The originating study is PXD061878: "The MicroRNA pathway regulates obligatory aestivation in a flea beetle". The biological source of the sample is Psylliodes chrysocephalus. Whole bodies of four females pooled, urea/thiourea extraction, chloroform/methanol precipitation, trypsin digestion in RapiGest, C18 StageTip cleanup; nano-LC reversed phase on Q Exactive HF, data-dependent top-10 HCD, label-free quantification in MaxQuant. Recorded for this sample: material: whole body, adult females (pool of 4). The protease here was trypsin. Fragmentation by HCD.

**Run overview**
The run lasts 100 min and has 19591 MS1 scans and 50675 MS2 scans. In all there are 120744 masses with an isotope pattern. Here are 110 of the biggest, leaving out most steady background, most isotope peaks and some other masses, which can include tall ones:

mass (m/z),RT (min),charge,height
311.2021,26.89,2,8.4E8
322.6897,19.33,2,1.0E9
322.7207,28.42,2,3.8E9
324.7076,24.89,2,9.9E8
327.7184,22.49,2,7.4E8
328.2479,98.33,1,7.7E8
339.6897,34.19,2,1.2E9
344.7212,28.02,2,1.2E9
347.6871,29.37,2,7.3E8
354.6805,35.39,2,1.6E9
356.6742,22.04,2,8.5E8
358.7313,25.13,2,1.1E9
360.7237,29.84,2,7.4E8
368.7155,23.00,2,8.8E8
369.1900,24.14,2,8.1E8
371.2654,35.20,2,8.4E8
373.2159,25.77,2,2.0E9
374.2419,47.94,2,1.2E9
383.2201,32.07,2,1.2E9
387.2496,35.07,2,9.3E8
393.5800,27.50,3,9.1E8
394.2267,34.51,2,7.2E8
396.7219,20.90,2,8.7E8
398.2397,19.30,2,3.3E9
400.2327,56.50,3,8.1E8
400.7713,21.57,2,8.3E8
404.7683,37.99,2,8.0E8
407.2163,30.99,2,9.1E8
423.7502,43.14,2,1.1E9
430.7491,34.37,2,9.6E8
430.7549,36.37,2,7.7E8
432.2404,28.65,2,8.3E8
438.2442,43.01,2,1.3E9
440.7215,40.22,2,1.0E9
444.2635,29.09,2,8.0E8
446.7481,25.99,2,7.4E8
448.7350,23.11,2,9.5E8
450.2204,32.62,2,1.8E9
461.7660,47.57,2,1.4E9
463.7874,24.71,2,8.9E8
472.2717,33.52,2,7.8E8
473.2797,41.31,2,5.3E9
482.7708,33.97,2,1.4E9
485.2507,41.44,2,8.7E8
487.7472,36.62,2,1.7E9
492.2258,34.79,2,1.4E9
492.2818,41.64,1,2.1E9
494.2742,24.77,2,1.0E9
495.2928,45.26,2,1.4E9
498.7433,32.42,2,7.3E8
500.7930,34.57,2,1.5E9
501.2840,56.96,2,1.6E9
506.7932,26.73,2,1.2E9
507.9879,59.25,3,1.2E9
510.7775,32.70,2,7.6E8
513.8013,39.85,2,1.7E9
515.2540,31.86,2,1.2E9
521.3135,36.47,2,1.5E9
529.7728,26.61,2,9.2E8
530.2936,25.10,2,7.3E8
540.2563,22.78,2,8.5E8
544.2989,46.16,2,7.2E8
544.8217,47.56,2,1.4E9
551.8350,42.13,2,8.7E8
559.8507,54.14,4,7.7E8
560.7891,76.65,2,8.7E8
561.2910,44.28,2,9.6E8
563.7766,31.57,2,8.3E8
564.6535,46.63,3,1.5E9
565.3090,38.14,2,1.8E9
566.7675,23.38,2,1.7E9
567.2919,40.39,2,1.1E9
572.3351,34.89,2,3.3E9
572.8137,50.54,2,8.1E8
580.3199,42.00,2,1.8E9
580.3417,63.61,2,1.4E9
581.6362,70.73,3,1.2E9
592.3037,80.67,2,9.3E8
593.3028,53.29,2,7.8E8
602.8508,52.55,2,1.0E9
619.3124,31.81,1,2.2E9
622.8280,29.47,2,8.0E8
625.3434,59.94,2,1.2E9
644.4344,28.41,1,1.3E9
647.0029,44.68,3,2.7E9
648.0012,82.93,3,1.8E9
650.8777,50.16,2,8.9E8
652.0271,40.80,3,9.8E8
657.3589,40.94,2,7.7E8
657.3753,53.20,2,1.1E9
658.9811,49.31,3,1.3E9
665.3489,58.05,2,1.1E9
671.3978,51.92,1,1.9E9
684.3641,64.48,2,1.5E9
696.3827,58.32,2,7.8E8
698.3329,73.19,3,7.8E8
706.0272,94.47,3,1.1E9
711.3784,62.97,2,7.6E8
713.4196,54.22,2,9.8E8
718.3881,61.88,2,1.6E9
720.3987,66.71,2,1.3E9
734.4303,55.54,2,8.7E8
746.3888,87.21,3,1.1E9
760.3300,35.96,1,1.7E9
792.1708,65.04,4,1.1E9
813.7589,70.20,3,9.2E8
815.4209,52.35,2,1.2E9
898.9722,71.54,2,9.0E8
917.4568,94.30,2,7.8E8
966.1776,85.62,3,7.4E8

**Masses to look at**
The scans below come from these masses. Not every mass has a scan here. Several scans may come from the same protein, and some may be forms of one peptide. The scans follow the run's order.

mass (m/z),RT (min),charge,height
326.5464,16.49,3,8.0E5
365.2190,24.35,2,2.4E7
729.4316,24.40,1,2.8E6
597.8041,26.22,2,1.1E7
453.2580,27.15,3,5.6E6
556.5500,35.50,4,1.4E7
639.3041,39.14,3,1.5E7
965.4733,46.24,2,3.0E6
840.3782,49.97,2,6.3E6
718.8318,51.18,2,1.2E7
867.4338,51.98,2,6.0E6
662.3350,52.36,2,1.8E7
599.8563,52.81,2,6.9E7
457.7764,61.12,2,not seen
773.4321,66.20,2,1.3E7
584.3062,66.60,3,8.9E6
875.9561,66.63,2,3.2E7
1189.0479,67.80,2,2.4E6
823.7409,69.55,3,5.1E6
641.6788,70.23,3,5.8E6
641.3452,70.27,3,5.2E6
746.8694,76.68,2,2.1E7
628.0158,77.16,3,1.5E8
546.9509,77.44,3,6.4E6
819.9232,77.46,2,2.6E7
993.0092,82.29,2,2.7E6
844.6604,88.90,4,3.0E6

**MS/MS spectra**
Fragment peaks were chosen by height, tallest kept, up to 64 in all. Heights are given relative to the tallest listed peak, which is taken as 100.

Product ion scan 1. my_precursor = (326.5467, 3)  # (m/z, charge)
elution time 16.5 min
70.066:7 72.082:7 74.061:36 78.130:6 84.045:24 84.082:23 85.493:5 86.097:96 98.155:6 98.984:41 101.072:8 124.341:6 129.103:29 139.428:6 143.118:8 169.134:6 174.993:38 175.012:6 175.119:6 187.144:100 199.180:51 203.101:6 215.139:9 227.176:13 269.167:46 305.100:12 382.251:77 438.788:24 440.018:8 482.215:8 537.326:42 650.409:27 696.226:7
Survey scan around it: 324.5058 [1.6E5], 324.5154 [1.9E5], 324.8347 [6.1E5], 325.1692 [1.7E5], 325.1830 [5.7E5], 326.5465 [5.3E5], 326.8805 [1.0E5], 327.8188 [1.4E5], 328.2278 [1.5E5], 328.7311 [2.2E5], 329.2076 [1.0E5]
Fragment ions:
| m/z | ion |
|---|---|
| 74.061 | y1^2 +K |
| 537.326 | y4 +HRP |
| 269.167 | y4^2 |
| 650.409 | y5 +L |
| 382.251 | y6^2 +I |
| 438.788 | y7^2 +I |
| 215.139 | b2 +TI |
| 129.103 | y1-H2O |
| 187.144 | a2 |
| 199.180 | II-CO internal |
| 227.176 | II internal |
| 70.066 | immonium P |
| 84.082 | immonium K-NH3 |
| 86.097 | immonium L/I |
Assignment: TIILHRPK
Estimated probability: 0.98
Alternative assignments: none found

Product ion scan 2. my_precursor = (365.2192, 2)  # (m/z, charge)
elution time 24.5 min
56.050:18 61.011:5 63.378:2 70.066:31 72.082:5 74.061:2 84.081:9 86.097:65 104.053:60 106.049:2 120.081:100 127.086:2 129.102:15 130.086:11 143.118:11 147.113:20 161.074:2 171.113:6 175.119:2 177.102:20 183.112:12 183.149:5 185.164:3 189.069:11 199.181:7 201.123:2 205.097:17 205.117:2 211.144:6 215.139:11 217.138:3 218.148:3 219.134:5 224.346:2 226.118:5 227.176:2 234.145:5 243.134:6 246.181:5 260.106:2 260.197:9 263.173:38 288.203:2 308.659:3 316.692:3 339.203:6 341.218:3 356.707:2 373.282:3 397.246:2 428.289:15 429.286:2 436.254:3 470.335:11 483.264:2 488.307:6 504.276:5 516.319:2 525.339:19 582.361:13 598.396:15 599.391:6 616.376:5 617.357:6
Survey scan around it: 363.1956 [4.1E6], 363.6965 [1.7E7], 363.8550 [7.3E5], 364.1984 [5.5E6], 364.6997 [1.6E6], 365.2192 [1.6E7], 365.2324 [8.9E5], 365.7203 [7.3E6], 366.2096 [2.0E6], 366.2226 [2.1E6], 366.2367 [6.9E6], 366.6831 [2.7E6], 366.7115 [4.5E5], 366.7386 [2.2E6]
Fragment ions:
| m/z | ion |
|---|---|
| 147.113 | y1 +K |
| 260.197 | y2 +L |
| 373.282 | y3 +I |
| 470.335 | y4 +P |
| 598.396 | y6 +GA |
| 189.069 | b2 +MG |
| 260.106 | b3 +A |
| 129.102 | y1-H2O |
| 130.086 | y1-NH3 |
| 161.074 | a2 |
| 356.707 | prec-NH3^2 |
| 226.118 | GAP internal |
| 339.203 | GAPI internal |
| 70.066 | immonium P |
| 84.081 | immonium K-NH3 |
| 86.097 | immonium L/I |
| 104.053 | immonium M |
Assignment: MGAPILK
Estimated probability: 0.99
Alternative assignments: none found

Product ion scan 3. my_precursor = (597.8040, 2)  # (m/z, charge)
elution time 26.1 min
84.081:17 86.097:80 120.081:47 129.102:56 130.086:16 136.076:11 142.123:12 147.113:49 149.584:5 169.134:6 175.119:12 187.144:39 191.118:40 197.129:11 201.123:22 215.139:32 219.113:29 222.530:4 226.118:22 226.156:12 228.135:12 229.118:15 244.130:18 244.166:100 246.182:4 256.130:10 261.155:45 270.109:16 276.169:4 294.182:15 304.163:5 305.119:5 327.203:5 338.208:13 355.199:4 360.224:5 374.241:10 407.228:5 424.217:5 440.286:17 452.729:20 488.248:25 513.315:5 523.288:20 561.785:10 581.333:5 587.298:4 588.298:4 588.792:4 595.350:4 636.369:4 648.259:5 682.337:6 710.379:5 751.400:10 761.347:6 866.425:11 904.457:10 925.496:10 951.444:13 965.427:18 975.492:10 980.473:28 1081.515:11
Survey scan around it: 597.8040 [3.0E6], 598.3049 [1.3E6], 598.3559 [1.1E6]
Fragment ions:
| m/z | ion |
|---|---|
| 147.113 | y1 +K |
| 246.182 | y2 +V |
| 360.224 | y3 +N |
| 523.288 | y4 +Y |
| 636.369 | y5 +I |
| 751.400 | y6 +D |
| 866.425 | y7 +D |
| 980.473 | y8 +N |
| 1081.515 | y9 +T |
| 215.139 | b2 +LT |
| 129.102 | y1-H2O |
| 130.086 | y1-NH3 |
| 197.129 | b2-H2O |
| 187.144 | a2 |
| 588.792 | prec-H2O^2 |
| 84.081 | immonium K-NH3 |
| 86.097 | immonium L/I |
| 136.076 | immonium Y |
Assignment: LTNDDIYNVK
Estimated probability: 0.99
Alternative assignments: none found

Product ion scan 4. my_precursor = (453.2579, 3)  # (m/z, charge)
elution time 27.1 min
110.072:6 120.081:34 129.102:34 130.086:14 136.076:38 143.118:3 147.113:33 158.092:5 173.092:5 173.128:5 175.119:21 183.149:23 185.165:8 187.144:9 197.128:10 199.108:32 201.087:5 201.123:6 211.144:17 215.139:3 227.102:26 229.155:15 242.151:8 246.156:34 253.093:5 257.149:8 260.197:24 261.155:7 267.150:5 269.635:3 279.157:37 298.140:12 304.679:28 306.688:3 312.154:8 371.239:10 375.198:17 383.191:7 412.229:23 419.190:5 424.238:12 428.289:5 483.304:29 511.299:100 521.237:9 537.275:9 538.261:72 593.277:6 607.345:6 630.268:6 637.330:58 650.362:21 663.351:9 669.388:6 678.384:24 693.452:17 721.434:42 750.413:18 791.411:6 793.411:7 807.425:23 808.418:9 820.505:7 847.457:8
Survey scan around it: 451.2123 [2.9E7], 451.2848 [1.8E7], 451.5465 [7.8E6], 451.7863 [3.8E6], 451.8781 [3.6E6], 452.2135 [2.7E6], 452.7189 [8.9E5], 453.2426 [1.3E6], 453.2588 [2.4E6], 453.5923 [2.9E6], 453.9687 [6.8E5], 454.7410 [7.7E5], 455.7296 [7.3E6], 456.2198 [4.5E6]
Fragment ions:
| m/z | ion |
|---|---|
| 175.119 | y1 +R |
| 246.156 | y2 +A |
| 375.198 | y3 +E |
| 538.261 | y4 +Y |
| 269.635 | y4^2 |
| 637.330 | y5 +V |
| 750.413 | y6 +L |
| 424.238 | y7^2 +P |
| 412.229 | b4 |
| 511.299 | b5 +V |
| 304.679 | b6^2 +P |
| 721.434 | b7 +L |
| 820.505 | b8 +V |
| 158.092 | y1-NH3 |
| 521.237 | y4-NH3 |
| 483.304 | a5 |
| 173.092 | EA-CO internal |
| 183.149 | PL-CO internal |
| 197.128 | VP internal |
| 199.108 | PT internal |
| 201.087 | EA internal |
| 211.144 | PL internal |
| 136.076 | immonium Y |
Assignment: RPTGVPLVYEAR
Estimated probability: 0.99
Alternative assignments: none found

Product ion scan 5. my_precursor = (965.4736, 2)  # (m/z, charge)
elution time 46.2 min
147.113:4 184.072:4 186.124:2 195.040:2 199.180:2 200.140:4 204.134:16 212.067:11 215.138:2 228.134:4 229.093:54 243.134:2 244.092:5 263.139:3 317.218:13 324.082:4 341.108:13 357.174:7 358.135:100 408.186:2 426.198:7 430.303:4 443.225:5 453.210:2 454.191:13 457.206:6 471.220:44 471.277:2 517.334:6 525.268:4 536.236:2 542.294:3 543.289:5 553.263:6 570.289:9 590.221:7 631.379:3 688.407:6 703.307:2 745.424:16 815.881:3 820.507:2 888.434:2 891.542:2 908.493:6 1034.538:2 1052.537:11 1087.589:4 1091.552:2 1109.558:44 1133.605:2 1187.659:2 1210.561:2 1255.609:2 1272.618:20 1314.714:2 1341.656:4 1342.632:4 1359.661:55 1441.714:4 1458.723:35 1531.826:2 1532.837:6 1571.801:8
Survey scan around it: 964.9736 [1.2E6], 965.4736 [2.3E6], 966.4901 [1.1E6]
Fragment ions:
| m/z | ion |
|---|---|
| 147.113 | y1 +K |
| 204.134 | y2 +G |
| 317.218 | y3 +L |
| 430.303 | y4 +L |
| 517.334 | y5 +S |
| 631.379 | y6 +N |
| 745.424 | y8 +GG |
| 1052.537 | y11 +SGY |
| 1109.558 | y12 +G |
| 1272.618 | y13 +Y |
| 1359.661 | y14 +S |
| 1458.723 | y15 +V |
| 1571.801 | y16 +I |
| 229.093 | b2 +NN |
| 358.135 | b3 +E |
| 471.220 | b4 +I |
| 570.289 | b5 +V |
| 186.124 | y2-H2O |
| 1091.552 | y12-H2O |
| 1341.656 | y14-H2O |
| 1342.632 | y14-NH3 |
| 212.067 | b2-NH3 |
| 341.108 | b3-NH3 |
| 453.210 | b4-H2O |
| 454.191 | b4-NH3 |
| 553.263 | b5-NH3 |
| 443.225 | a4 |
| 542.294 | a5 |
| 215.138 | EI-CO internal |
| 243.134 | EI internal |
| 244.092 | NE internal |
Assignment: NNEIVSYGSGYGGNSLLGK at M+1
Estimated probability: 0.99
Alternative assignments: none found

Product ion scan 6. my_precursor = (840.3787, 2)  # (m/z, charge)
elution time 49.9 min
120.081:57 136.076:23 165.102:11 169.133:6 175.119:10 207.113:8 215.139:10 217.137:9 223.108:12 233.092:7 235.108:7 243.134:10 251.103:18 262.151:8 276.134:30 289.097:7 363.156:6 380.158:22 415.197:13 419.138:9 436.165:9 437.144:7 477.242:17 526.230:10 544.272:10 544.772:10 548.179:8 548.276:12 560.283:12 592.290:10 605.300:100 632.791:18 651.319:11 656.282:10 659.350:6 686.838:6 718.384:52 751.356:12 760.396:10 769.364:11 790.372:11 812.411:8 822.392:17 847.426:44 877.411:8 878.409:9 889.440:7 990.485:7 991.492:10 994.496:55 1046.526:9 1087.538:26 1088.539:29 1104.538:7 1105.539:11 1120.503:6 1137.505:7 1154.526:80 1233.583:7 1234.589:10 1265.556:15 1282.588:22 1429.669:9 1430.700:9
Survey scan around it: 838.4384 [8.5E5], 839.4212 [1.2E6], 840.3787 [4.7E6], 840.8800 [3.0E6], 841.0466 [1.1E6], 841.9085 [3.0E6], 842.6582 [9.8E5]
Fragment ions:
| m/z | ion |
|---|---|
| 175.119 | y1 +R |
| 262.151 | y2 +S |
| 477.242 | y4 +NT |
| 548.276 | y5 +A |
| 605.300 | y6 +G |
| 718.384 | y7 +I |
| 847.426 | y8 +E |
| 994.496 | y9 +F |
| 1154.526 | y10 +C(cam) |
| 1282.588 | y11 +Q |
| 251.103 | b2 +YS |
| 526.230 | b4 +FQ |
| 1137.505 | y10-NH3 |
| 1265.556 | y11-NH3 |
| 632.791 | y11-H2O^2 |
| 233.092 | b2-H2O |
| 380.158 | b3-H2O |
| 223.108 | a2 |
| 207.113 | SF-CO internal |
| 215.139 | EI-CO internal |
| 235.108 | SF internal |
| 243.134 | EI internal |
| 276.134 | FQ internal |
| 289.097 | QC(cam) internal |
| 436.165 | FQC(cam) internal |
| 120.081 | immonium F |
| 136.076 | immonium Y |
Assignment: YSFQC(cam)FEIGANTSR
Estimated probability: 0.99
Alternative assignments: none found

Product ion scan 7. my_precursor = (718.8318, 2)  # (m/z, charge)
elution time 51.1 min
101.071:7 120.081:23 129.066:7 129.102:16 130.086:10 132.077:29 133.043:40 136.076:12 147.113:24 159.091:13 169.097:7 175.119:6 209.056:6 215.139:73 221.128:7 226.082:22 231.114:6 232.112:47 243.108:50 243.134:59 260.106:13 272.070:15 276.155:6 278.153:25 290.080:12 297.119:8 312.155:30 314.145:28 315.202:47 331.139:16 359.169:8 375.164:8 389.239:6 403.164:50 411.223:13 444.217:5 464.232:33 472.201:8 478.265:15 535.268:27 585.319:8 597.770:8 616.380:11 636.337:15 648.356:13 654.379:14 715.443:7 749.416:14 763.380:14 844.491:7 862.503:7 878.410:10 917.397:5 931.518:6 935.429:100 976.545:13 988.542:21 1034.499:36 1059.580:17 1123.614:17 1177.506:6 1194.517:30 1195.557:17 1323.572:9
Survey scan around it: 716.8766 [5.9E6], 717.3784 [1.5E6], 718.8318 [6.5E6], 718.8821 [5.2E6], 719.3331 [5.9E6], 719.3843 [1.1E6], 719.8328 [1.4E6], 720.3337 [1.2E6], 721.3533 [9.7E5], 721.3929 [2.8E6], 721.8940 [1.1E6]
Fragment ions:
| m/z | ion |
|---|---|
| 147.113 | y1 +K |
| 278.153 | y2 +M |
| 464.232 | y3 +W |
| 535.268 | y4 +A |
| 648.356 | y5 +I |
| 763.380 | y6 +D |
| 878.410 | y7 +D |
| 935.429 | y8 +G |
| 1034.499 | y9 +V |
| 1194.517 | y10 +C(cam) |
| 597.770 | y10^2 |
| 1323.572 | y11 +E |
| 243.134 | b2 +IE |
| 403.164 | b3 +C(cam) |
| 129.102 | y1-H2O |
| 130.086 | y1-NH3 |
| 1177.506 | y10-NH3 |
| 215.139 | a2 |
| 232.112 | C(cam)V-CO internal |
| 260.106 | C(cam)V internal |
| 272.070 | EC(cam)-H2O internal |
| 290.080 | EC(cam) internal |
| 133.043 | immonium C(cam) |
| 159.091 | immonium W |
Assignment: IEC(cam)VGDDIAWMK
Estimated probability: 0.99
Alternative assignments: none found

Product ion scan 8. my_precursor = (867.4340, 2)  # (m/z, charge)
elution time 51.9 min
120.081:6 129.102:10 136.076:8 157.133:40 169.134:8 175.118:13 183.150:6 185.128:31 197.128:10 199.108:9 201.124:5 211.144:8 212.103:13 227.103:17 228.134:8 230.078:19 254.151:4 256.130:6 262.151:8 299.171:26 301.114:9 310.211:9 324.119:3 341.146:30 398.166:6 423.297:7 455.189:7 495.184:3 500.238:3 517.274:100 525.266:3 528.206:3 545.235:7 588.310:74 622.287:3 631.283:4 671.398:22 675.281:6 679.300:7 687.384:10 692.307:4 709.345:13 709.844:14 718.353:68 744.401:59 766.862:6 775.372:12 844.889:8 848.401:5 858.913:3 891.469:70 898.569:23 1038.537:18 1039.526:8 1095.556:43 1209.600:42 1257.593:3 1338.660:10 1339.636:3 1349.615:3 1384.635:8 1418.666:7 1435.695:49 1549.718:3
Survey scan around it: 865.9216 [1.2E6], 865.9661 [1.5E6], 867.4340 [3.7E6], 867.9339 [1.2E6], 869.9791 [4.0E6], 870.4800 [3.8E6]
Fragment ions:
| m/z | ion |
|---|---|
| 175.118 | y1 +R |
| 262.151 | y2 +S |
| 517.274 | y5 +PGT |
| 588.310 | y6 +A |
| 687.384 | y7 +V |
| 744.401 | y8 +G |
| 891.469 | y9 +F |
| 1038.537 | y10 +F |
| 1095.556 | y11 +G |
| 1209.600 | y12 +N |
| 1435.695 | y14 +PE |
| 718.353 | y14^2 |
| 775.372 | y15^2 +N |
| 185.128 | b2 +AI |
| 299.171 | b3 +N |
| 525.266 | b5 +PE |
| 1418.666 | y14-NH3 |
| 709.345 | y14-H2O^2 |
| 709.844 | y14-NH3^2 |
| 766.862 | y15-NH3^2 |
| 622.287 | b6-NH3 |
| 679.300 | b7-NH3 |
| 157.133 | a2 |
| 858.913 | prec-NH3^2 |
| 199.108 | PE-CO internal |
| 212.103 | NP internal |
| 227.103 | PE internal |
| 228.134 | IN internal |
| 256.130 | PGT internal |
| 301.114 | ENG internal |
| 341.146 | NPE internal |
| 398.166 | PENG internal |
| 455.189 | NPEN internal |
| 545.235 | PENGF internal |
| 692.307 | PENGFF internal |
| 120.081 | immonium F |
Assignment: AINPENGFFGVAPGTSR
Estimated probability: 0.99
Alternative assignments: none found

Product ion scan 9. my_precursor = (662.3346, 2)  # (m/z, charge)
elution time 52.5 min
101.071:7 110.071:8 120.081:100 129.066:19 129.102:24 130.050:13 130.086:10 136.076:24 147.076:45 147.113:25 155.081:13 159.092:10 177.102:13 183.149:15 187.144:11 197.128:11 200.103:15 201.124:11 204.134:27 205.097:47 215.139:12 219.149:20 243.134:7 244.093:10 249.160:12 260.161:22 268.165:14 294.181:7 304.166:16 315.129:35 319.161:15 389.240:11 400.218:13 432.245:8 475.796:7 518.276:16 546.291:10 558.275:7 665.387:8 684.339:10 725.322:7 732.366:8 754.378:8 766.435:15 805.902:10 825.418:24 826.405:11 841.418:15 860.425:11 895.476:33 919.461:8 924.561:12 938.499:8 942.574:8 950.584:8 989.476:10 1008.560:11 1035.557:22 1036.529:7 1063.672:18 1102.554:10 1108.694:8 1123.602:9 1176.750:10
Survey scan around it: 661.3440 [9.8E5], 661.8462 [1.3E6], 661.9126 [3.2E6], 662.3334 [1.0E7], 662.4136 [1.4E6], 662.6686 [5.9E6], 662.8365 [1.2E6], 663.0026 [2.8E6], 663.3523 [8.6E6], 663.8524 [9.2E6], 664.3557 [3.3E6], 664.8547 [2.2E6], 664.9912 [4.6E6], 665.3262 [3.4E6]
Fragment ions:
| m/z | ion |
|---|---|
| 147.113 | y1 +K |
| 294.181 | y2 +F |
| 754.378 | y6 |
| 825.418 | y7 +A |
| 938.499 | y8 +I |
| 1035.557 | y9 +P |
| 518.276 | y9^2 |
| 129.102 | y1-H2O |
| 130.086 | y1-NH3 |
| 147.076 | a2 |
| 120.081 | immonium F |
Assignment: SSNPIAMDTIFK
Estimated probability: 0.99
Alternative assignments: none found

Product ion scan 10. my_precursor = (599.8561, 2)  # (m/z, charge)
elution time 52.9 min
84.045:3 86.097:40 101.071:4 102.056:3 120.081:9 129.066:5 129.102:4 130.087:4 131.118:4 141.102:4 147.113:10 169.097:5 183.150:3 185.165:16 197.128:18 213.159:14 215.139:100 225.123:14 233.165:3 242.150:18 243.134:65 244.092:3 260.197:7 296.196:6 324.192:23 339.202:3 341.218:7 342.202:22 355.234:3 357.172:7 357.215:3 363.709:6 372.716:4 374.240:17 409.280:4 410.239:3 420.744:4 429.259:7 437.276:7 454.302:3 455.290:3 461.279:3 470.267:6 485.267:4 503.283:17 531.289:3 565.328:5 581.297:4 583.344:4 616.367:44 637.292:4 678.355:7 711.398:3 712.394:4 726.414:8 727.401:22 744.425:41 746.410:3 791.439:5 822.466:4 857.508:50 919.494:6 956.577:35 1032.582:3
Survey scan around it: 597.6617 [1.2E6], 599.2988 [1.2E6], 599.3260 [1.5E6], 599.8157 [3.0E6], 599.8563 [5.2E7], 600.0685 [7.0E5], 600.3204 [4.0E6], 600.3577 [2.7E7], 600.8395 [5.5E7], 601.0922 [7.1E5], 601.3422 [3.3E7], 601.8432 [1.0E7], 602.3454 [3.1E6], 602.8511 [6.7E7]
Fragment ions:
| m/z | ion |
|---|---|
| 147.113 | y1 +K |
| 260.197 | y2 +L |
| 374.240 | y3 +N |
| 503.283 | y4 +E |
| 616.367 | y5 +L |
| 744.425 | y6 +Q |
| 372.716 | y6^2 |
| 857.508 | y7 +L |
| 429.259 | y7^2 |
| 956.577 | y8 +V |
| 243.134 | b2 +EI |
| 342.202 | b3 +V |
| 455.290 | b4 +L |
| 583.344 | b5 +Q |
| 129.102 | y1-H2O |
| 130.087 | y1-NH3 |
| 357.215 | y3-NH3 |
| 485.267 | y4-H2O |
| 726.414 | y6-H2O |
| 727.401 | y6-NH3 |
| 363.709 | y6-H2O^2 |
| 420.744 | y7-NH3^2 |
| 225.123 | b2-H2O |
| 324.192 | b3-H2O |
| 437.276 | b4-H2O |
| 102.056 | a1 |
| 215.139 | a2 |
| 185.165 | IV-CO internal |
| 213.159 | IV internal |
| 242.150 | LQ internal |
| 244.092 | EN internal |
| 341.218 | VLQ internal |
| 355.234 | LQL internal |
| 454.302 | IVLQ internal |
| 84.045 | immonium E-H2O |
| 86.097 | immonium L/I |
| 101.071 | immonium Q |
Assignment: EIVLQLENLK
Estimated probability: 0.99
Alternative assignments: none found
Probable co-eluting peptide: APIQIFGIEGR/2 at m/z 600.84, with b2 169.097, b4 410.239, y5 531.289, y6 678.355, y7 791.439, y8 919.494, y9 1032.582

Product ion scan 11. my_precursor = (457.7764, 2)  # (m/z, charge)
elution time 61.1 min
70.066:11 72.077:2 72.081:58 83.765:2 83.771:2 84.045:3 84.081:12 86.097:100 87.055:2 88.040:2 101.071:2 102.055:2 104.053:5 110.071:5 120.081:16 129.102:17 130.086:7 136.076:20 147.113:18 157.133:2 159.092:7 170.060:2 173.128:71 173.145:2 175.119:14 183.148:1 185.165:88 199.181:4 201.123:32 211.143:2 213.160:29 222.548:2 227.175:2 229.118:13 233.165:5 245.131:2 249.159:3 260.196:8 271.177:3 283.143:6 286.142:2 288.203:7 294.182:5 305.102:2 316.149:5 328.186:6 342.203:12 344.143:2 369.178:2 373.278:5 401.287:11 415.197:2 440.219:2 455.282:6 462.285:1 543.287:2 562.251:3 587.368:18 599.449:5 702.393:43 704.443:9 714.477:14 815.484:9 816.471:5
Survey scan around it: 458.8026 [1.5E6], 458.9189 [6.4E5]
Fragment ions:
| m/z | ion |
|---|---|
| 175.119 | y1 +R |
| 288.203 | y2 +L |
| 401.287 | y3 +I |
| 587.368 | y4 +W |
| 702.393 | y5 +D |
| 815.484 | y6 +L |
| 213.160 | b2 +VL |
| 328.186 | b3 +D |
| 271.177 | y2-NH3 |
| 185.165 | a2 |
| 199.181 | IL-CO internal |
| 201.123 | LD-CO internal |
| 227.175 | IL internal |
| 229.118 | LD internal |
| 415.197 | LDW internal |
| 72.081 | immonium V |
| 86.097 | immonium L/I |
| 88.040 | immonium D |
| 159.092 | immonium W |
Assignment: VLDWILR
Estimated probability: 0.99
Alternative assignments: none found

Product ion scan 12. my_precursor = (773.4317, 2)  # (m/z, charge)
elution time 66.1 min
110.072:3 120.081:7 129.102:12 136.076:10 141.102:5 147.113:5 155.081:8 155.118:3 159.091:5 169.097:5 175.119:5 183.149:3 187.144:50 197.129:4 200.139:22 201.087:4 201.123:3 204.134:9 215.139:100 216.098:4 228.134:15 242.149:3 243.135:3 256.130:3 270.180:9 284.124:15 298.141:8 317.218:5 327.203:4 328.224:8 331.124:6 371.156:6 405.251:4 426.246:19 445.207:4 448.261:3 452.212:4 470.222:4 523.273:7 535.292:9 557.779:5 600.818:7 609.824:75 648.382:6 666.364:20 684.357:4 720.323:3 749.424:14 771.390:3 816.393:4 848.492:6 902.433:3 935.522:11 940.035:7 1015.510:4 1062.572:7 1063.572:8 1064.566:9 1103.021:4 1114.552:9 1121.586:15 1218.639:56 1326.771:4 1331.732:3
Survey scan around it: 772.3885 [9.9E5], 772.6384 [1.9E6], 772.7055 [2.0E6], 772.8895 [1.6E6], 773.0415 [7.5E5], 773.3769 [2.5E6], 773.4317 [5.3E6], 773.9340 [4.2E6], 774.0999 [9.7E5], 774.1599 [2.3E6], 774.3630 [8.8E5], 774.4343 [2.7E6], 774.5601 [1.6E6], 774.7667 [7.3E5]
Fragment ions:
| m/z | ion |
|---|---|
| 147.113 | y1 +K |
| 204.134 | y2 +G |
| 317.218 | y3 +L |
| 448.261 | y4 +M |
| 535.292 | y5 +S |
| 648.382 | y6 +L |
| 749.424 | y7 +T |
| 848.492 | y8 +V |
| 935.522 | y9 +S |
| 1064.566 | y10 +E |
| 1121.586 | y11 +G |
| 1218.639 | y12 +P |
| 609.824 | y12^2 |
| 1331.732 | y13 +L |
| 666.364 | y13^2 |
| 215.139 | b2 +TL |
| 328.224 | b3 +L |
| 129.102 | y1-H2O |
| 600.818 | y12-H2O^2 |
| 197.129 | b2-H2O |
| 187.144 | a2 |
| 155.081 | PG internal |
| 201.123 | VT internal |
| 284.124 | PGE internal |
| 371.156 | PGES internal |
| 470.222 | PGESV internal |
Assignment: TLLPGESVTLSMLGK
Estimated probability: 0.99
Alternative assignments: none found

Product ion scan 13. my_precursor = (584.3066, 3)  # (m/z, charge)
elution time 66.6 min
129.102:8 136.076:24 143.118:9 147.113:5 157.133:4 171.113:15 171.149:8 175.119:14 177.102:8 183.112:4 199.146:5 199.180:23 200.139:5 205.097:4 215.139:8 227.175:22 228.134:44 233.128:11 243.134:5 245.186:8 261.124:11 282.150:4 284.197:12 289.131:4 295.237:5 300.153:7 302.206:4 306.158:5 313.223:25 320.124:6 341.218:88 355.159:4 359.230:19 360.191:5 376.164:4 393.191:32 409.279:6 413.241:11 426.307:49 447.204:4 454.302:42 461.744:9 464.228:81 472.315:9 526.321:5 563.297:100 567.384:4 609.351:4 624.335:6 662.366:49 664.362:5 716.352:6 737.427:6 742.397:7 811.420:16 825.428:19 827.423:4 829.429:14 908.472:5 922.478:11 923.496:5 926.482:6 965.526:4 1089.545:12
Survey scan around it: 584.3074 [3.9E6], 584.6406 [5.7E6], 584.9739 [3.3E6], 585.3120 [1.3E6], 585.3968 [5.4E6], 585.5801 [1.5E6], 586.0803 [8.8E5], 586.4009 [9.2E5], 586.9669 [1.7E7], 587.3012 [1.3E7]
Fragment ions:
| m/z | ion |
|---|---|
| 175.119 | y1 +R |
| 306.158 | y2 +M |
| 393.191 | y3 +S |
| 464.228 | y4 +A |
| 563.297 | y5 +V |
| 282.150 | y5^2 |
| 662.366 | y6 +V |
| 825.428 | y7 +Y |
| 922.478 | y8 +P |
| 461.744 | y8^2 |
| 171.113 | b2 +IG |
| 284.197 | b3 +I |
| 413.241 | b4 +E |
| 526.321 | b5 +L |
| 742.397 | b7 +TD |
| 829.429 | b8 +S |
| 926.482 | b9 +P |
| 1089.545 | b10 +Y |
| 289.131 | y2-NH3 |
| 376.164 | y3-NH3 |
| 447.204 | y4-NH3 |
| 811.420 | b8-H2O |
| 908.472 | b9-H2O |
| 143.118 | a2 |
| 171.149 | VV-CO internal |
| 199.146 | VV internal |
| 215.139 | LT internal |
| 233.128 | PY-CO internal |
| 243.134 | IE internal |
| 261.124 | PY internal |
| 300.153 | GIE internal |
| 360.191 | PYV internal |
| 136.076 | immonium Y |
Assignment: IGIELTDSPYVVASMR
Estimated probability: 0.99
Alternative assignments: none found

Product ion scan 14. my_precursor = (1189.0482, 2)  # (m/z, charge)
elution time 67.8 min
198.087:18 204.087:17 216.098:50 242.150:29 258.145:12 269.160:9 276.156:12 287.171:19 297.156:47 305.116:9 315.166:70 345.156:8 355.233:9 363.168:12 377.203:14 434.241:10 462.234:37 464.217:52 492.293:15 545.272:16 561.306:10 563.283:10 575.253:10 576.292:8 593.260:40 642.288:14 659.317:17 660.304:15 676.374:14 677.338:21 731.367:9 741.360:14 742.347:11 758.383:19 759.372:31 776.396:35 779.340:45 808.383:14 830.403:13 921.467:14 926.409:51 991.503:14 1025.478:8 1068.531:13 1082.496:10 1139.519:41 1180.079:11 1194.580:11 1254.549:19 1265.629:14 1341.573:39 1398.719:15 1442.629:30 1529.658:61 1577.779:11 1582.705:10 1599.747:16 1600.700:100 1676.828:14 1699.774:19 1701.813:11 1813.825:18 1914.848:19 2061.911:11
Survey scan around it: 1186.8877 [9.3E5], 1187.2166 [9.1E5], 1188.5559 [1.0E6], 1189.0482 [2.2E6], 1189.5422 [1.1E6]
Fragment ions:
| m/z | ion |
|---|---|
| 276.156 | y2 +EK |
| 464.217 | y4 +GM |
| 593.260 | y5 +E |
| 779.340 | y6 +W |
| 926.409 | y7 +F |
| 1025.478 | y8 +V |
| 1082.496 | y9 +G |
| 1139.519 | y10 +G |
| 1254.549 | y11 +D |
| 1341.573 | y12 +S |
| 1442.629 | y13 +T |
| 1529.658 | y14 +S |
| 1600.700 | y15 +A |
| 1699.774 | y16 +V |
| 1813.825 | y17 +N |
| 1914.848 | y18 +T |
| 2061.911 | y19 +F |
| 216.098 | b2 +NT |
| 315.166 | b3 +V |
| 462.234 | b4 +F |
| 563.283 | b5 +T |
| 776.396 | b7 +NV |
| 258.145 | y2-H2O |
| 575.253 | y5-H2O |
| 198.087 | b2-H2O |
| 297.156 | b3-H2O |
| 545.272 | b5-H2O |
| 659.317 | b6-H2O |
| 660.304 | b6-NH3 |
| 758.383 | b7-H2O |
| 759.372 | b7-NH3 |
| 830.403 | b8-NH3 |
| 287.171 | a3 |
| 434.241 | a4 |
| 345.156 | FTN-H2O internal |
| 363.168 | FTN internal |
Assignment: NTVFTNVASTSDGGVFWEGMEK at M+1
Estimated probability: 0.99
Alternative assignments: none found

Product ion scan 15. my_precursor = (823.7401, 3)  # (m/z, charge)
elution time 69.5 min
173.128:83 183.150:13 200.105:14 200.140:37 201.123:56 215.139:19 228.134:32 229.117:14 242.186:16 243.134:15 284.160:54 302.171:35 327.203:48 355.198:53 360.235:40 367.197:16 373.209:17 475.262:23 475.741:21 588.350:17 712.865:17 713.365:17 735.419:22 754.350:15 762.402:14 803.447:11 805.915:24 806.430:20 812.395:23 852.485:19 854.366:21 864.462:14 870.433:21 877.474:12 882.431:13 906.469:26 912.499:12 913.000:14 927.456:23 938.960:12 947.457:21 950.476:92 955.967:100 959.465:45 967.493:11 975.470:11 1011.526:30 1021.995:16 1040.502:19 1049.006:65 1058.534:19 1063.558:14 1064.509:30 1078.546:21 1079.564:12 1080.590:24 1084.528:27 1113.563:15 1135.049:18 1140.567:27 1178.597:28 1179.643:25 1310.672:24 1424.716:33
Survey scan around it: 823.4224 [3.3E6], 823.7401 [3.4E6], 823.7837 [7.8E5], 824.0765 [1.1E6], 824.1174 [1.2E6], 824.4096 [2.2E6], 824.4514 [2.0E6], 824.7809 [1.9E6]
Fragment ions:
| m/z | ion |
|---|---|
| 360.235 | y3 +GRK |
| 475.262 | y4 +D |
| 588.350 | y5 +L |
| 735.419 | y6 +F |
| 864.462 | y7 +E |
| 1011.526 | y8 +F |
| 1140.567 | y9 +E |
| 1310.672 | y11 +GL |
| 1424.716 | y12 +N |
| 712.865 | y12^2 |
| 762.402 | y13^2 +V |
| 805.915 | y14^2 +S |
| 870.433 | y15^2 +E |
| 927.456 | y16^2 +N |
| 955.967 | y17^2 +G |
| 1049.006 | y18^2 +W |
| 1084.528 | y19^2 +A |
| 1135.049 | y20^2 +T |
| 201.123 | b2 +SL |
| 302.171 | b3 +T |
| 373.209 | b4 +A |
| 947.457 | y17-NH3^2 |
| 1040.502 | y18-NH3^2 |
| 284.160 | b3-H2O |
| 355.198 | b4-H2O |
| 173.128 | a2 |
| 215.139 | LT internal |
| 229.117 | LD internal |
| 243.134 | LE internal |
| 713.365 | y12^2 isotope |
Assignment: SLTAWGNESVNGLEFEFLDGRK
Estimated probability: 0.99
Alternative assignments: none found

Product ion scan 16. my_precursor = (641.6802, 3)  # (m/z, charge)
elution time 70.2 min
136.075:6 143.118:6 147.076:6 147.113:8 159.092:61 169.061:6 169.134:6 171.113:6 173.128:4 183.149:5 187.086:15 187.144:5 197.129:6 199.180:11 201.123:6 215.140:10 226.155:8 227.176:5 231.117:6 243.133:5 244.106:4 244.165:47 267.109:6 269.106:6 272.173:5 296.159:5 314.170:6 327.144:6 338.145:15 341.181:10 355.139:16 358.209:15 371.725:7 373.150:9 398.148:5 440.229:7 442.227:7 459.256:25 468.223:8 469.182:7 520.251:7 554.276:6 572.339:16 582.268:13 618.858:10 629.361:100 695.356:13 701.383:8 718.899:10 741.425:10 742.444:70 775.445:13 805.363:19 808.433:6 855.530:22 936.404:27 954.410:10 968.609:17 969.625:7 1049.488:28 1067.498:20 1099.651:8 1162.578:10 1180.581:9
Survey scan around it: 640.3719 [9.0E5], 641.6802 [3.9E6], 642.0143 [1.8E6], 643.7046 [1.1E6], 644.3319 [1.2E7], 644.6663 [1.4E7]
Fragment ions:
| m/z | ion |
|---|---|
| 147.113 | y1 +K |
| 244.165 | y2 +P |
| 358.209 | y3 +N |
| 459.256 | y4 +T |
| 572.339 | y5 +I |
| 629.361 | y6 +G |
| 742.444 | y7 +L |
| 371.725 | y7^2 |
| 855.530 | y8 +I |
| 968.609 | y9 +L |
| 1099.651 | y10 +M |
| 618.858 | y11^2 +H |
| 718.899 | y13^2 +AE |
| 775.445 | y14^2 +L |
| 373.150 | b3 +EGW |
| 954.410 | b8 |
| 1067.498 | b9 +L |
| 1180.581 | b10 +I |
| 226.155 | y2-H2O |
| 341.181 | y3-NH3 |
| 442.227 | y4-NH3 |
| 169.061 | b2-H2O |
| 355.139 | b3-H2O |
| 468.223 | b4-H2O |
| 805.363 | b7-H2O |
| 936.404 | b8-H2O |
| 1049.488 | b9-H2O |
| 1162.578 | b10-H2O |
| 143.118 | LG-CO internal |
| 171.113 | LG internal |
| 187.144 | IT-CO internal |
| 197.129 | IT-H2O internal |
| 199.180 | LI-CO internal |
| 215.140 | IT internal |
| 227.176 | LI internal |
| 244.106 | GW internal |
| 267.109 | EH internal |
| 269.106 | HM internal |
| 296.159 | LAE-H2O internal |
| 314.170 | LAE internal |
| 338.145 | AEH internal |
| 398.148 | EHM internal |
| 159.092 | immonium W |
Assignment: EGWLAEHMLILGITNPK at M+1
Estimated probability: 0.99
Alternative assignments: none found

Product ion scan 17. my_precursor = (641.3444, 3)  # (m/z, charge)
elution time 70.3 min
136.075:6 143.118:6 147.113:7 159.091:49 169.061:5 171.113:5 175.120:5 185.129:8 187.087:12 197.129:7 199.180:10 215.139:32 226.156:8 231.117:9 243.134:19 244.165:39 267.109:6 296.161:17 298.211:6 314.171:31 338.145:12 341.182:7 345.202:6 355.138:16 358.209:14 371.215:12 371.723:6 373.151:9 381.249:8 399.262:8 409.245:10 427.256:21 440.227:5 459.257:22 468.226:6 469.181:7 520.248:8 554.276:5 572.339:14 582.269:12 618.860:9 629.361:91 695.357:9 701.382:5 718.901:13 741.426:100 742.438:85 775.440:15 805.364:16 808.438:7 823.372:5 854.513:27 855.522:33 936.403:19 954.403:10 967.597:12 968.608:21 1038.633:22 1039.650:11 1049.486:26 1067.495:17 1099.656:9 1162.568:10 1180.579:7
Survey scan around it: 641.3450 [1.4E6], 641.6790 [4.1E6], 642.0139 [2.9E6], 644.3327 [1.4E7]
Fragment ions:
| m/z | ion |
|---|---|
| 147.113 | y1 +K |
| 244.165 | y2 +P |
| 358.209 | y3 +N |
| 459.257 | y4 +T |
| 572.339 | y5 +I |
| 629.361 | y6 +G |
| 742.438 | y7 +L |
| 371.723 | y7^2 |
| 855.522 | y8 +I |
| 968.608 | y9 +L |
| 1099.656 | y10 +M |
| 618.860 | y11^2 +H |
| 718.901 | y13^2 +AE |
| 775.440 | y14^2 +L |
| 373.151 | b3 +EGW |
| 823.372 | b7 |
| 954.403 | b8 +M |
| 1067.495 | b9 +L |
| 1180.579 | b10 +I |
| 226.156 | y2-H2O |
| 341.182 | y3-NH3 |
| 169.061 | b2-H2O |
| 355.138 | b3-H2O |
| 468.226 | b4-H2O |
| 805.364 | b7-H2O |
| 936.403 | b8-H2O |
| 1049.486 | b9-H2O |
| 1162.568 | b10-H2O |
| 143.118 | LG-CO internal |
| 171.113 | LG internal |
| 185.129 | LA internal |
| 197.129 | IT-H2O internal |
| 215.139 | IT internal |
| 267.109 | EH internal |
| 296.161 | LAE-H2O internal |
| 314.171 | LAE internal |
| 338.145 | AEH internal |
| 159.091 | immonium W |
Assignment: EGWLAEHMLILGITNPK
Estimated probability: 0.99
Alternative assignments: none found

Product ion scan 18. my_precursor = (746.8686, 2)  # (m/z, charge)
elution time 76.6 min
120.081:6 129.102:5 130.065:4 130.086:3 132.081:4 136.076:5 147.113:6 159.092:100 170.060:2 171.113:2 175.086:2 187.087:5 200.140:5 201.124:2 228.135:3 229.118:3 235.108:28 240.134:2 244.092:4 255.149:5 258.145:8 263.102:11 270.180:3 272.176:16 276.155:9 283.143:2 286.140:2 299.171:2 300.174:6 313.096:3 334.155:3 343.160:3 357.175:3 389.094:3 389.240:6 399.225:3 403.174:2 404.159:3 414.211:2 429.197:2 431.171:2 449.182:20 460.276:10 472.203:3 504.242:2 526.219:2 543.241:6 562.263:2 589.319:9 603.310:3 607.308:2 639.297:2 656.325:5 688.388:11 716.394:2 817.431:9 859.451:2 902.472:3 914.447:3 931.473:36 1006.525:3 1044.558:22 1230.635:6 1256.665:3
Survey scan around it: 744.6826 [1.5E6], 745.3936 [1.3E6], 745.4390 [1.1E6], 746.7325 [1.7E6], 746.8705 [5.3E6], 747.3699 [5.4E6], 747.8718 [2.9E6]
Fragment ions:
| m/z | ion |
|---|---|
| 147.113 | y1 +K |
| 276.155 | y2 +E |
| 389.240 | y3 +I |
| 460.276 | y4 +A |
| 589.319 | y5 +E |
| 688.388 | y6 +V |
| 817.431 | y7 +E |
| 931.473 | y8 +N |
| 1044.558 | y9 +L |
| 1230.635 | y10 +W |
| 263.102 | b2 +DF |
| 449.182 | b3 +W |
| 562.263 | b4 +L |
| 129.102 | y1-H2O |
| 130.086 | y1-NH3 |
| 258.145 | y2-H2O |
| 914.447 | y8-NH3 |
| 607.308 | y10-NH3^2 |
| 431.171 | b3-H2O |
| 235.108 | a2 |
| 200.140 | LN-CO internal |
| 201.124 | EV-CO internal |
| 228.135 | LN internal |
| 229.118 | EV internal |
| 244.092 | NE internal |
| 334.155 | FW internal |
| 343.160 | NEV internal |
| 357.175 | LNE internal |
| 414.211 | WLN internal |
| 429.197 | EVEA internal |
| 472.203 | NEVE internal |
| 120.081 | immonium F |
| 159.092 | immonium W |
Assignment: DFWLNEVEAIEK
Estimated probability: 0.99
Alternative assignments: none found

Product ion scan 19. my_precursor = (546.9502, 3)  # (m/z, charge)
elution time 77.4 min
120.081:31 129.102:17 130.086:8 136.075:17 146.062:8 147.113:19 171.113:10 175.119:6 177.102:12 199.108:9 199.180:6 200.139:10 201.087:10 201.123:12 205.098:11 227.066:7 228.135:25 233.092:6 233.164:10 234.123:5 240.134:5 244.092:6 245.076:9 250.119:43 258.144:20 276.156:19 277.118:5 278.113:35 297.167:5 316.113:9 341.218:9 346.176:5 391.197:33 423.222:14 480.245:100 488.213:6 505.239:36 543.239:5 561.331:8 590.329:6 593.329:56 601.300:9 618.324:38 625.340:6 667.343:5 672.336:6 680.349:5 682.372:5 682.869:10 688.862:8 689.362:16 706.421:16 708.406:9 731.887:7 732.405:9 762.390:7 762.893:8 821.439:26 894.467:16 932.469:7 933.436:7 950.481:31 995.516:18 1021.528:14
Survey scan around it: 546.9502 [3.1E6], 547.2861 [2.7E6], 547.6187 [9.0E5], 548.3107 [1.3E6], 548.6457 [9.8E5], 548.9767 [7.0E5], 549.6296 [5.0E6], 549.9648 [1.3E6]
Fragment ions:
| m/z | ion |
|---|---|
| 147.113 | y1 +K |
| 276.156 | y2 +E |
| 423.222 | y3 +F |
| 480.245 | y4 +G |
| 593.329 | y5 +I |
| 297.167 | y5^2 |
| 821.439 | y7 +DL |
| 950.481 | y8 +E |
| 1021.528 | y9 +A |
| 762.893 | y13^2 |
| 278.113 | b2 +NY |
| 391.197 | b3 +I |
| 505.239 | b4 +N |
| 618.324 | b5 +I |
| 689.362 | b6 +A |
| 933.436 | b8 +ED |
| 129.102 | y1-H2O |
| 130.086 | y1-NH3 |
| 258.144 | y2-H2O |
| 932.469 | y8-H2O |
| 488.213 | b4-NH3 |
| 601.300 | b5-NH3 |
| 672.336 | b6-NH3 |
| 250.119 | a2 |
| 590.329 | a5 |
| 171.113 | IG internal |
| 177.102 | GF-CO internal |
| 200.139 | IN-CO internal |
| 201.087 | AE internal |
| 205.098 | GF internal |
| 227.066 | ED-H2O internal |
| 228.135 | IN internal |
| 245.076 | ED internal |
| 277.118 | FE internal |
| 316.113 | AED internal |
| 341.218 | INI internal |
| 120.081 | immonium F |
| 136.075 | immonium Y |
Assignment: NYINIAEDLIGFEK
Estimated probability: 0.99
Alternative assignments: none found

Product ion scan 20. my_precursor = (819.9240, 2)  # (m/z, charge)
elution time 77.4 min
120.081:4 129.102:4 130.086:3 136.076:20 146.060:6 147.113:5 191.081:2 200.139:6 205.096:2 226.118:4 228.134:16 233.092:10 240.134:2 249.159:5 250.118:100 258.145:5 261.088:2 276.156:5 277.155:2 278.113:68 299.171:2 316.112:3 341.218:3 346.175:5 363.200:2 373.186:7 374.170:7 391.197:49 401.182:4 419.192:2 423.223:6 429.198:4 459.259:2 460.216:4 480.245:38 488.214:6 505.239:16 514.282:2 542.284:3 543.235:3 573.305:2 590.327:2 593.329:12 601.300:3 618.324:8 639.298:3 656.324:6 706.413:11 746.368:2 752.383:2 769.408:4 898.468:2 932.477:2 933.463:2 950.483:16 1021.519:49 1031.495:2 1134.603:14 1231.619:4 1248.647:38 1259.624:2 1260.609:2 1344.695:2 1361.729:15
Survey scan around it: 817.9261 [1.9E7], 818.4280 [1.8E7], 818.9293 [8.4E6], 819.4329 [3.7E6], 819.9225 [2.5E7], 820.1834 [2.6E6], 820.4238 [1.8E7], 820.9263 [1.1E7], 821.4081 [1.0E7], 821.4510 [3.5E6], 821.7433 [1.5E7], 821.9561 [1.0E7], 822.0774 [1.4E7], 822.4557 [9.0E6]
Same neutral mass as scan 19, in a different charge state and at about the same time. Recurring here: scan 19's b5, y1, y2, y3, y4, y5, y8 and y9.
Fragment ions:
| m/z | ion |
|---|---|
| 147.113 | y1 +K |
| 276.156 | y2 +E |
| 423.223 | y3 +F |
| 480.245 | y4 +G |
| 593.329 | y5 +I |
| 706.413 | y6 +L |
| 950.483 | y8 +ED |
| 1021.519 | y9 +A |
| 1134.603 | y10 +I |
| 1248.647 | y11 +N |
| 1361.729 | y12 +I |
| 278.113 | b2 +NY |
| 391.197 | b3 +I |
| 505.239 | b4 +N |
| 618.324 | b5 +I |
| 129.102 | y1-H2O |
| 130.086 | y1-NH3 |
| 258.145 | y2-H2O |
| 932.477 | y8-H2O |
| 933.463 | y8-NH3 |
| 1231.619 | y11-NH3 |
| 1344.695 | y12-NH3 |
| 261.088 | b2-NH3 |
| 373.186 | b3-H2O |
| 374.170 | b3-NH3 |
| 488.214 | b4-NH3 |
| 601.300 | b5-NH3 |
| 250.118 | a2 |
| 363.200 | a3 |
| 590.327 | a5 |
| 200.139 | IN-CO internal |
| 205.096 | GF internal |
| 228.134 | IN internal |
| 249.159 | YI-CO internal |
| 277.155 | YI internal |
| 299.171 | NIA internal |
| 316.112 | AED internal |
| 341.218 | INI internal |
| 429.198 | IAED internal |
| 120.081 | immonium F |
| 136.076 | immonium Y |
Assignment: NYINIAEDLIGFEK
Estimated probability: 0.99
Alternative assignments: none found

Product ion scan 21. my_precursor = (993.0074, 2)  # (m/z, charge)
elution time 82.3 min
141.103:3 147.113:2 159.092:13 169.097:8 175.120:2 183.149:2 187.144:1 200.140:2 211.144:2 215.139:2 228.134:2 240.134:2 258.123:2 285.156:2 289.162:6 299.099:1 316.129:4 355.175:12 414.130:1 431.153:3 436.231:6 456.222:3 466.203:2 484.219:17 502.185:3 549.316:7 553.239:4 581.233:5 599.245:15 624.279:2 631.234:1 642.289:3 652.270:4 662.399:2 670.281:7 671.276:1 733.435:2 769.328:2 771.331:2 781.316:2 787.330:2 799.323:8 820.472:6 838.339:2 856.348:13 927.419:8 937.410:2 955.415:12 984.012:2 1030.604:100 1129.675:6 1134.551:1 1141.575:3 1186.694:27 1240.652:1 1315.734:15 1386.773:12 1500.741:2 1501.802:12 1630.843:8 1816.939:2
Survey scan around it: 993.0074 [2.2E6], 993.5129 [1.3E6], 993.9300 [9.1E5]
Fragment ions:
| m/z | ion |
|---|---|
| 175.120 | y1 +R |
| 289.162 | y3 +GG |
| 436.231 | y4 +F |
| 549.316 | y5 +L |
| 662.399 | y6 +I |
| 733.435 | y7 +A |
| 820.472 | y8 +S |
| 1030.604 | y10 +PI |
| 1129.675 | y11 +V |
| 1186.694 | y12 +G |
| 1315.734 | y13 +E |
| 1386.773 | y14 +A |
| 1501.802 | y15 +D |
| 1630.843 | y16 +E |
| 1816.939 | y17 +W |
| 169.097 | b2 +PA |
| 355.175 | b3 +W |
| 484.219 | b4 +E |
| 599.245 | b5 +D |
| 670.281 | b6 +A |
| 799.323 | b7 +E |
| 856.348 | b8 +G |
| 955.415 | b9 +V |
| 581.233 | b5-H2O |
| 652.270 | b6-H2O |
| 781.316 | b7-H2O |
| 838.339 | b8-H2O |
| 937.410 | b9-H2O |
| 141.103 | a2 |
| 456.222 | a4 |
| 642.289 | a6 |
| 771.331 | a7 |
| 927.419 | a9 |
| 984.012 | prec-H2O^2 |
| 183.149 | PI-CO internal |
| 211.144 | PI internal |
| 258.123 | AW internal |
| 316.129 | WE internal |
| 431.153 | WED internal |
| 159.092 | immonium W |
Assignment: PAWEDAEGVPISAILFGGR
Estimated probability: 0.99
Alternative assignments: none found

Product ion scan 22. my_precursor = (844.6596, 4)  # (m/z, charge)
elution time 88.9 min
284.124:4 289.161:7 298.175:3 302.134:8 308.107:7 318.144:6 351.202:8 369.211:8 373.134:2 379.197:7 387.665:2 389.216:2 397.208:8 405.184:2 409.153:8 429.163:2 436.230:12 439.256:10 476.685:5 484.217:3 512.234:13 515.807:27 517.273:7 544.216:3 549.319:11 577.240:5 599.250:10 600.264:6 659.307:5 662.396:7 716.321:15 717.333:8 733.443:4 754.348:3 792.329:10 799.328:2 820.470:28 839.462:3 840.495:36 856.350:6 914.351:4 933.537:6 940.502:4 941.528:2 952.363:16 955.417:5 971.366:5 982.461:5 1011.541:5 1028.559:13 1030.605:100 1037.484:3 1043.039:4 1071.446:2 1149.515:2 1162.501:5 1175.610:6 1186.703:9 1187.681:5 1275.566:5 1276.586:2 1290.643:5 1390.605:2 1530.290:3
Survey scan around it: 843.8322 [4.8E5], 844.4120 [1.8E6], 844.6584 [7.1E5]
Fragment ions:
| m/z | ion |
|---|---|
| 289.161 | y3 +GGR |
| 436.230 | y4 +F |
| 549.319 | y5 +L |
| 662.396 | y6 +I |
| 733.443 | y7 +A |
| 820.470 | y8 +S |
| 933.537 | y9 +I |
| 1030.605 | y10 +P |
| 515.807 | y10^2 |
| 1186.703 | y12 +GV |
| 308.107 | b2 +FC(cam) |
| 409.153 | b3 +T |
| 577.240 | b5 +PA |
| 792.329 | b7 +SQ |
| 952.363 | b8 +C(cam) |
| 1162.501 | b10 +PI |
| 1275.566 | b11 +I |
| 1390.605 | b12 +D |
| 284.124 | DPA internal |
| 298.175 | PIS internal |
| 369.211 | PISA internal |
| 373.134 | DAEG internal |
| 397.208 | IDPA internal |
| 439.256 | PIID internal |
| 484.217 | PAWE internal |
| 544.216 | PASQC(cam) internal |
Assignment: FC(cam)TPASQC(cam)PIIDPAWEDAEGVPISAILFGGR at M+1
Estimated probability: 0.99
Alternative assignments: none found

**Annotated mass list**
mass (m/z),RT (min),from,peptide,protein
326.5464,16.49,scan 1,TIILHRPK,Phosphoenolpyruvate carboxykinase [GTP] (A0A9P0G9B7)
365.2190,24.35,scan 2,MGAPILK,Phosphoenolpyruvate carboxykinase [GTP] (A0A9P0G9B7)
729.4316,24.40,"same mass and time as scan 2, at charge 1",MGAPILK,Phosphoenolpyruvate carboxykinase [GTP] (A0A9P0G9B7)
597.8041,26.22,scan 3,LTNDDIYNVK,Uncharacterized protein (A0A9P0G8X2)
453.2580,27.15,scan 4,RPTGVPLVYEAR,Phosphoenolpyruvate carboxykinase [GTP] (A0A9P0G9B7)
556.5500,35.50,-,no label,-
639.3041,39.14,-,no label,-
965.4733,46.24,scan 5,NNEIVSYGSGYGGNSLLGK at M+1,Phosphoenolpyruvate carboxykinase [GTP] (A0A9P0G9B7)
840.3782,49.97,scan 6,YSFQC(cam)FEIGANTSR,Uncharacterized protein (A0A9P0G8X2)
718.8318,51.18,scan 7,IEC(cam)VGDDIAWMK,Phosphoenolpyruvate carboxykinase [GTP] (A0A9P0G9B7)
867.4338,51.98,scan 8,AINPENGFFGVAPGTSR,Phosphoenolpyruvate carboxykinase [GTP] (A0A9P0G9B7)
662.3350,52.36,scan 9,SSNPIAMDTIFK,Phosphoenolpyruvate carboxykinase [GTP] (A0A9P0G9B7)
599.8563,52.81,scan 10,EIVLQLENLK,Phosphoenolpyruvate carboxykinase [GTP] (A0A9P0G9B7)
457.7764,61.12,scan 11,VLDWILR,Phosphoenolpyruvate carboxykinase [GTP] (A0A9P0G9B7)
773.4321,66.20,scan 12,TLLPGESVTLSMLGK,Uncharacterized protein (A0A9P0G8X2)
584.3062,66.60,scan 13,IGIELTDSPYVVASMR,Phosphoenolpyruvate carboxykinase [GTP] (A0A9P0G9B7)
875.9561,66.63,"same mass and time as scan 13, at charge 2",IGIELTDSPYVVASMR,Phosphoenolpyruvate carboxykinase [GTP] (A0A9P0G9B7)
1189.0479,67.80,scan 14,NTVFTNVASTSDGGVFWEGMEK at M+1,Phosphoenolpyruvate carboxykinase [GTP] (A0A9P0G9B7)
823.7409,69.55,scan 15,SLTAWGNESVNGLEFEFLDGRK,Uncharacterized protein (A0A9P0G8X2)
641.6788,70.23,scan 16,EGWLAEHMLILGITNPK at M+1,Phosphoenolpyruvate carboxykinase [GTP] (A0A9P0G9B7)
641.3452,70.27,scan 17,EGWLAEHMLILGITNPK,Phosphoenolpyruvate carboxykinase [GTP] (A0A9P0G9B7)
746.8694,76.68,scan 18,DFWLNEVEAIEK,Phosphoenolpyruvate carboxykinase [GTP] (A0A9P0G9B7)
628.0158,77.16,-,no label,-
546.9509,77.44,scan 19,NYINIAEDLIGFEK,Uncharacterized protein (A0A9P0G8X2)
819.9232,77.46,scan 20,NYINIAEDLIGFEK,Uncharacterized protein (A0A9P0G8X2)
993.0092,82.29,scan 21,PAWEDAEGVPISAILFGGR,Phosphoenolpyruvate carboxykinase [GTP] (A0A9P0G9B7)
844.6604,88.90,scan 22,FC(cam)TPASQC(cam)PIIDPAWEDAEGVPISAILFGGR at M+1,Phosphoenolpyruvate carboxykinase [GTP] (A0A9P0G9B7)

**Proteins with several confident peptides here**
- Scans 1, 2, 4, 5, 7, 8, 9, 10, 11, 13, 14, 16, 17, 18, 21 and 22: 15 peptides of Phosphoenolpyruvate carboxykinase [GTP] (PSYICH_LOCUS2945, A0A9P0G9B7). These scans cover residues 181-196, 201-207, 242-268, 283-299, 330-341, 350-400, 431-473, 560-566, 608-619 and 632-641 of its 647 residues.
- Scans 3, 6, 12, 15, 19 and 20: 5 peptides of Uncharacterized protein (PSYICH_LOCUS2528, A0A9P0G8X2). These scans cover residues 4-17, 64-78, 210-223, 269-278 and 445-466 of its 518 residues.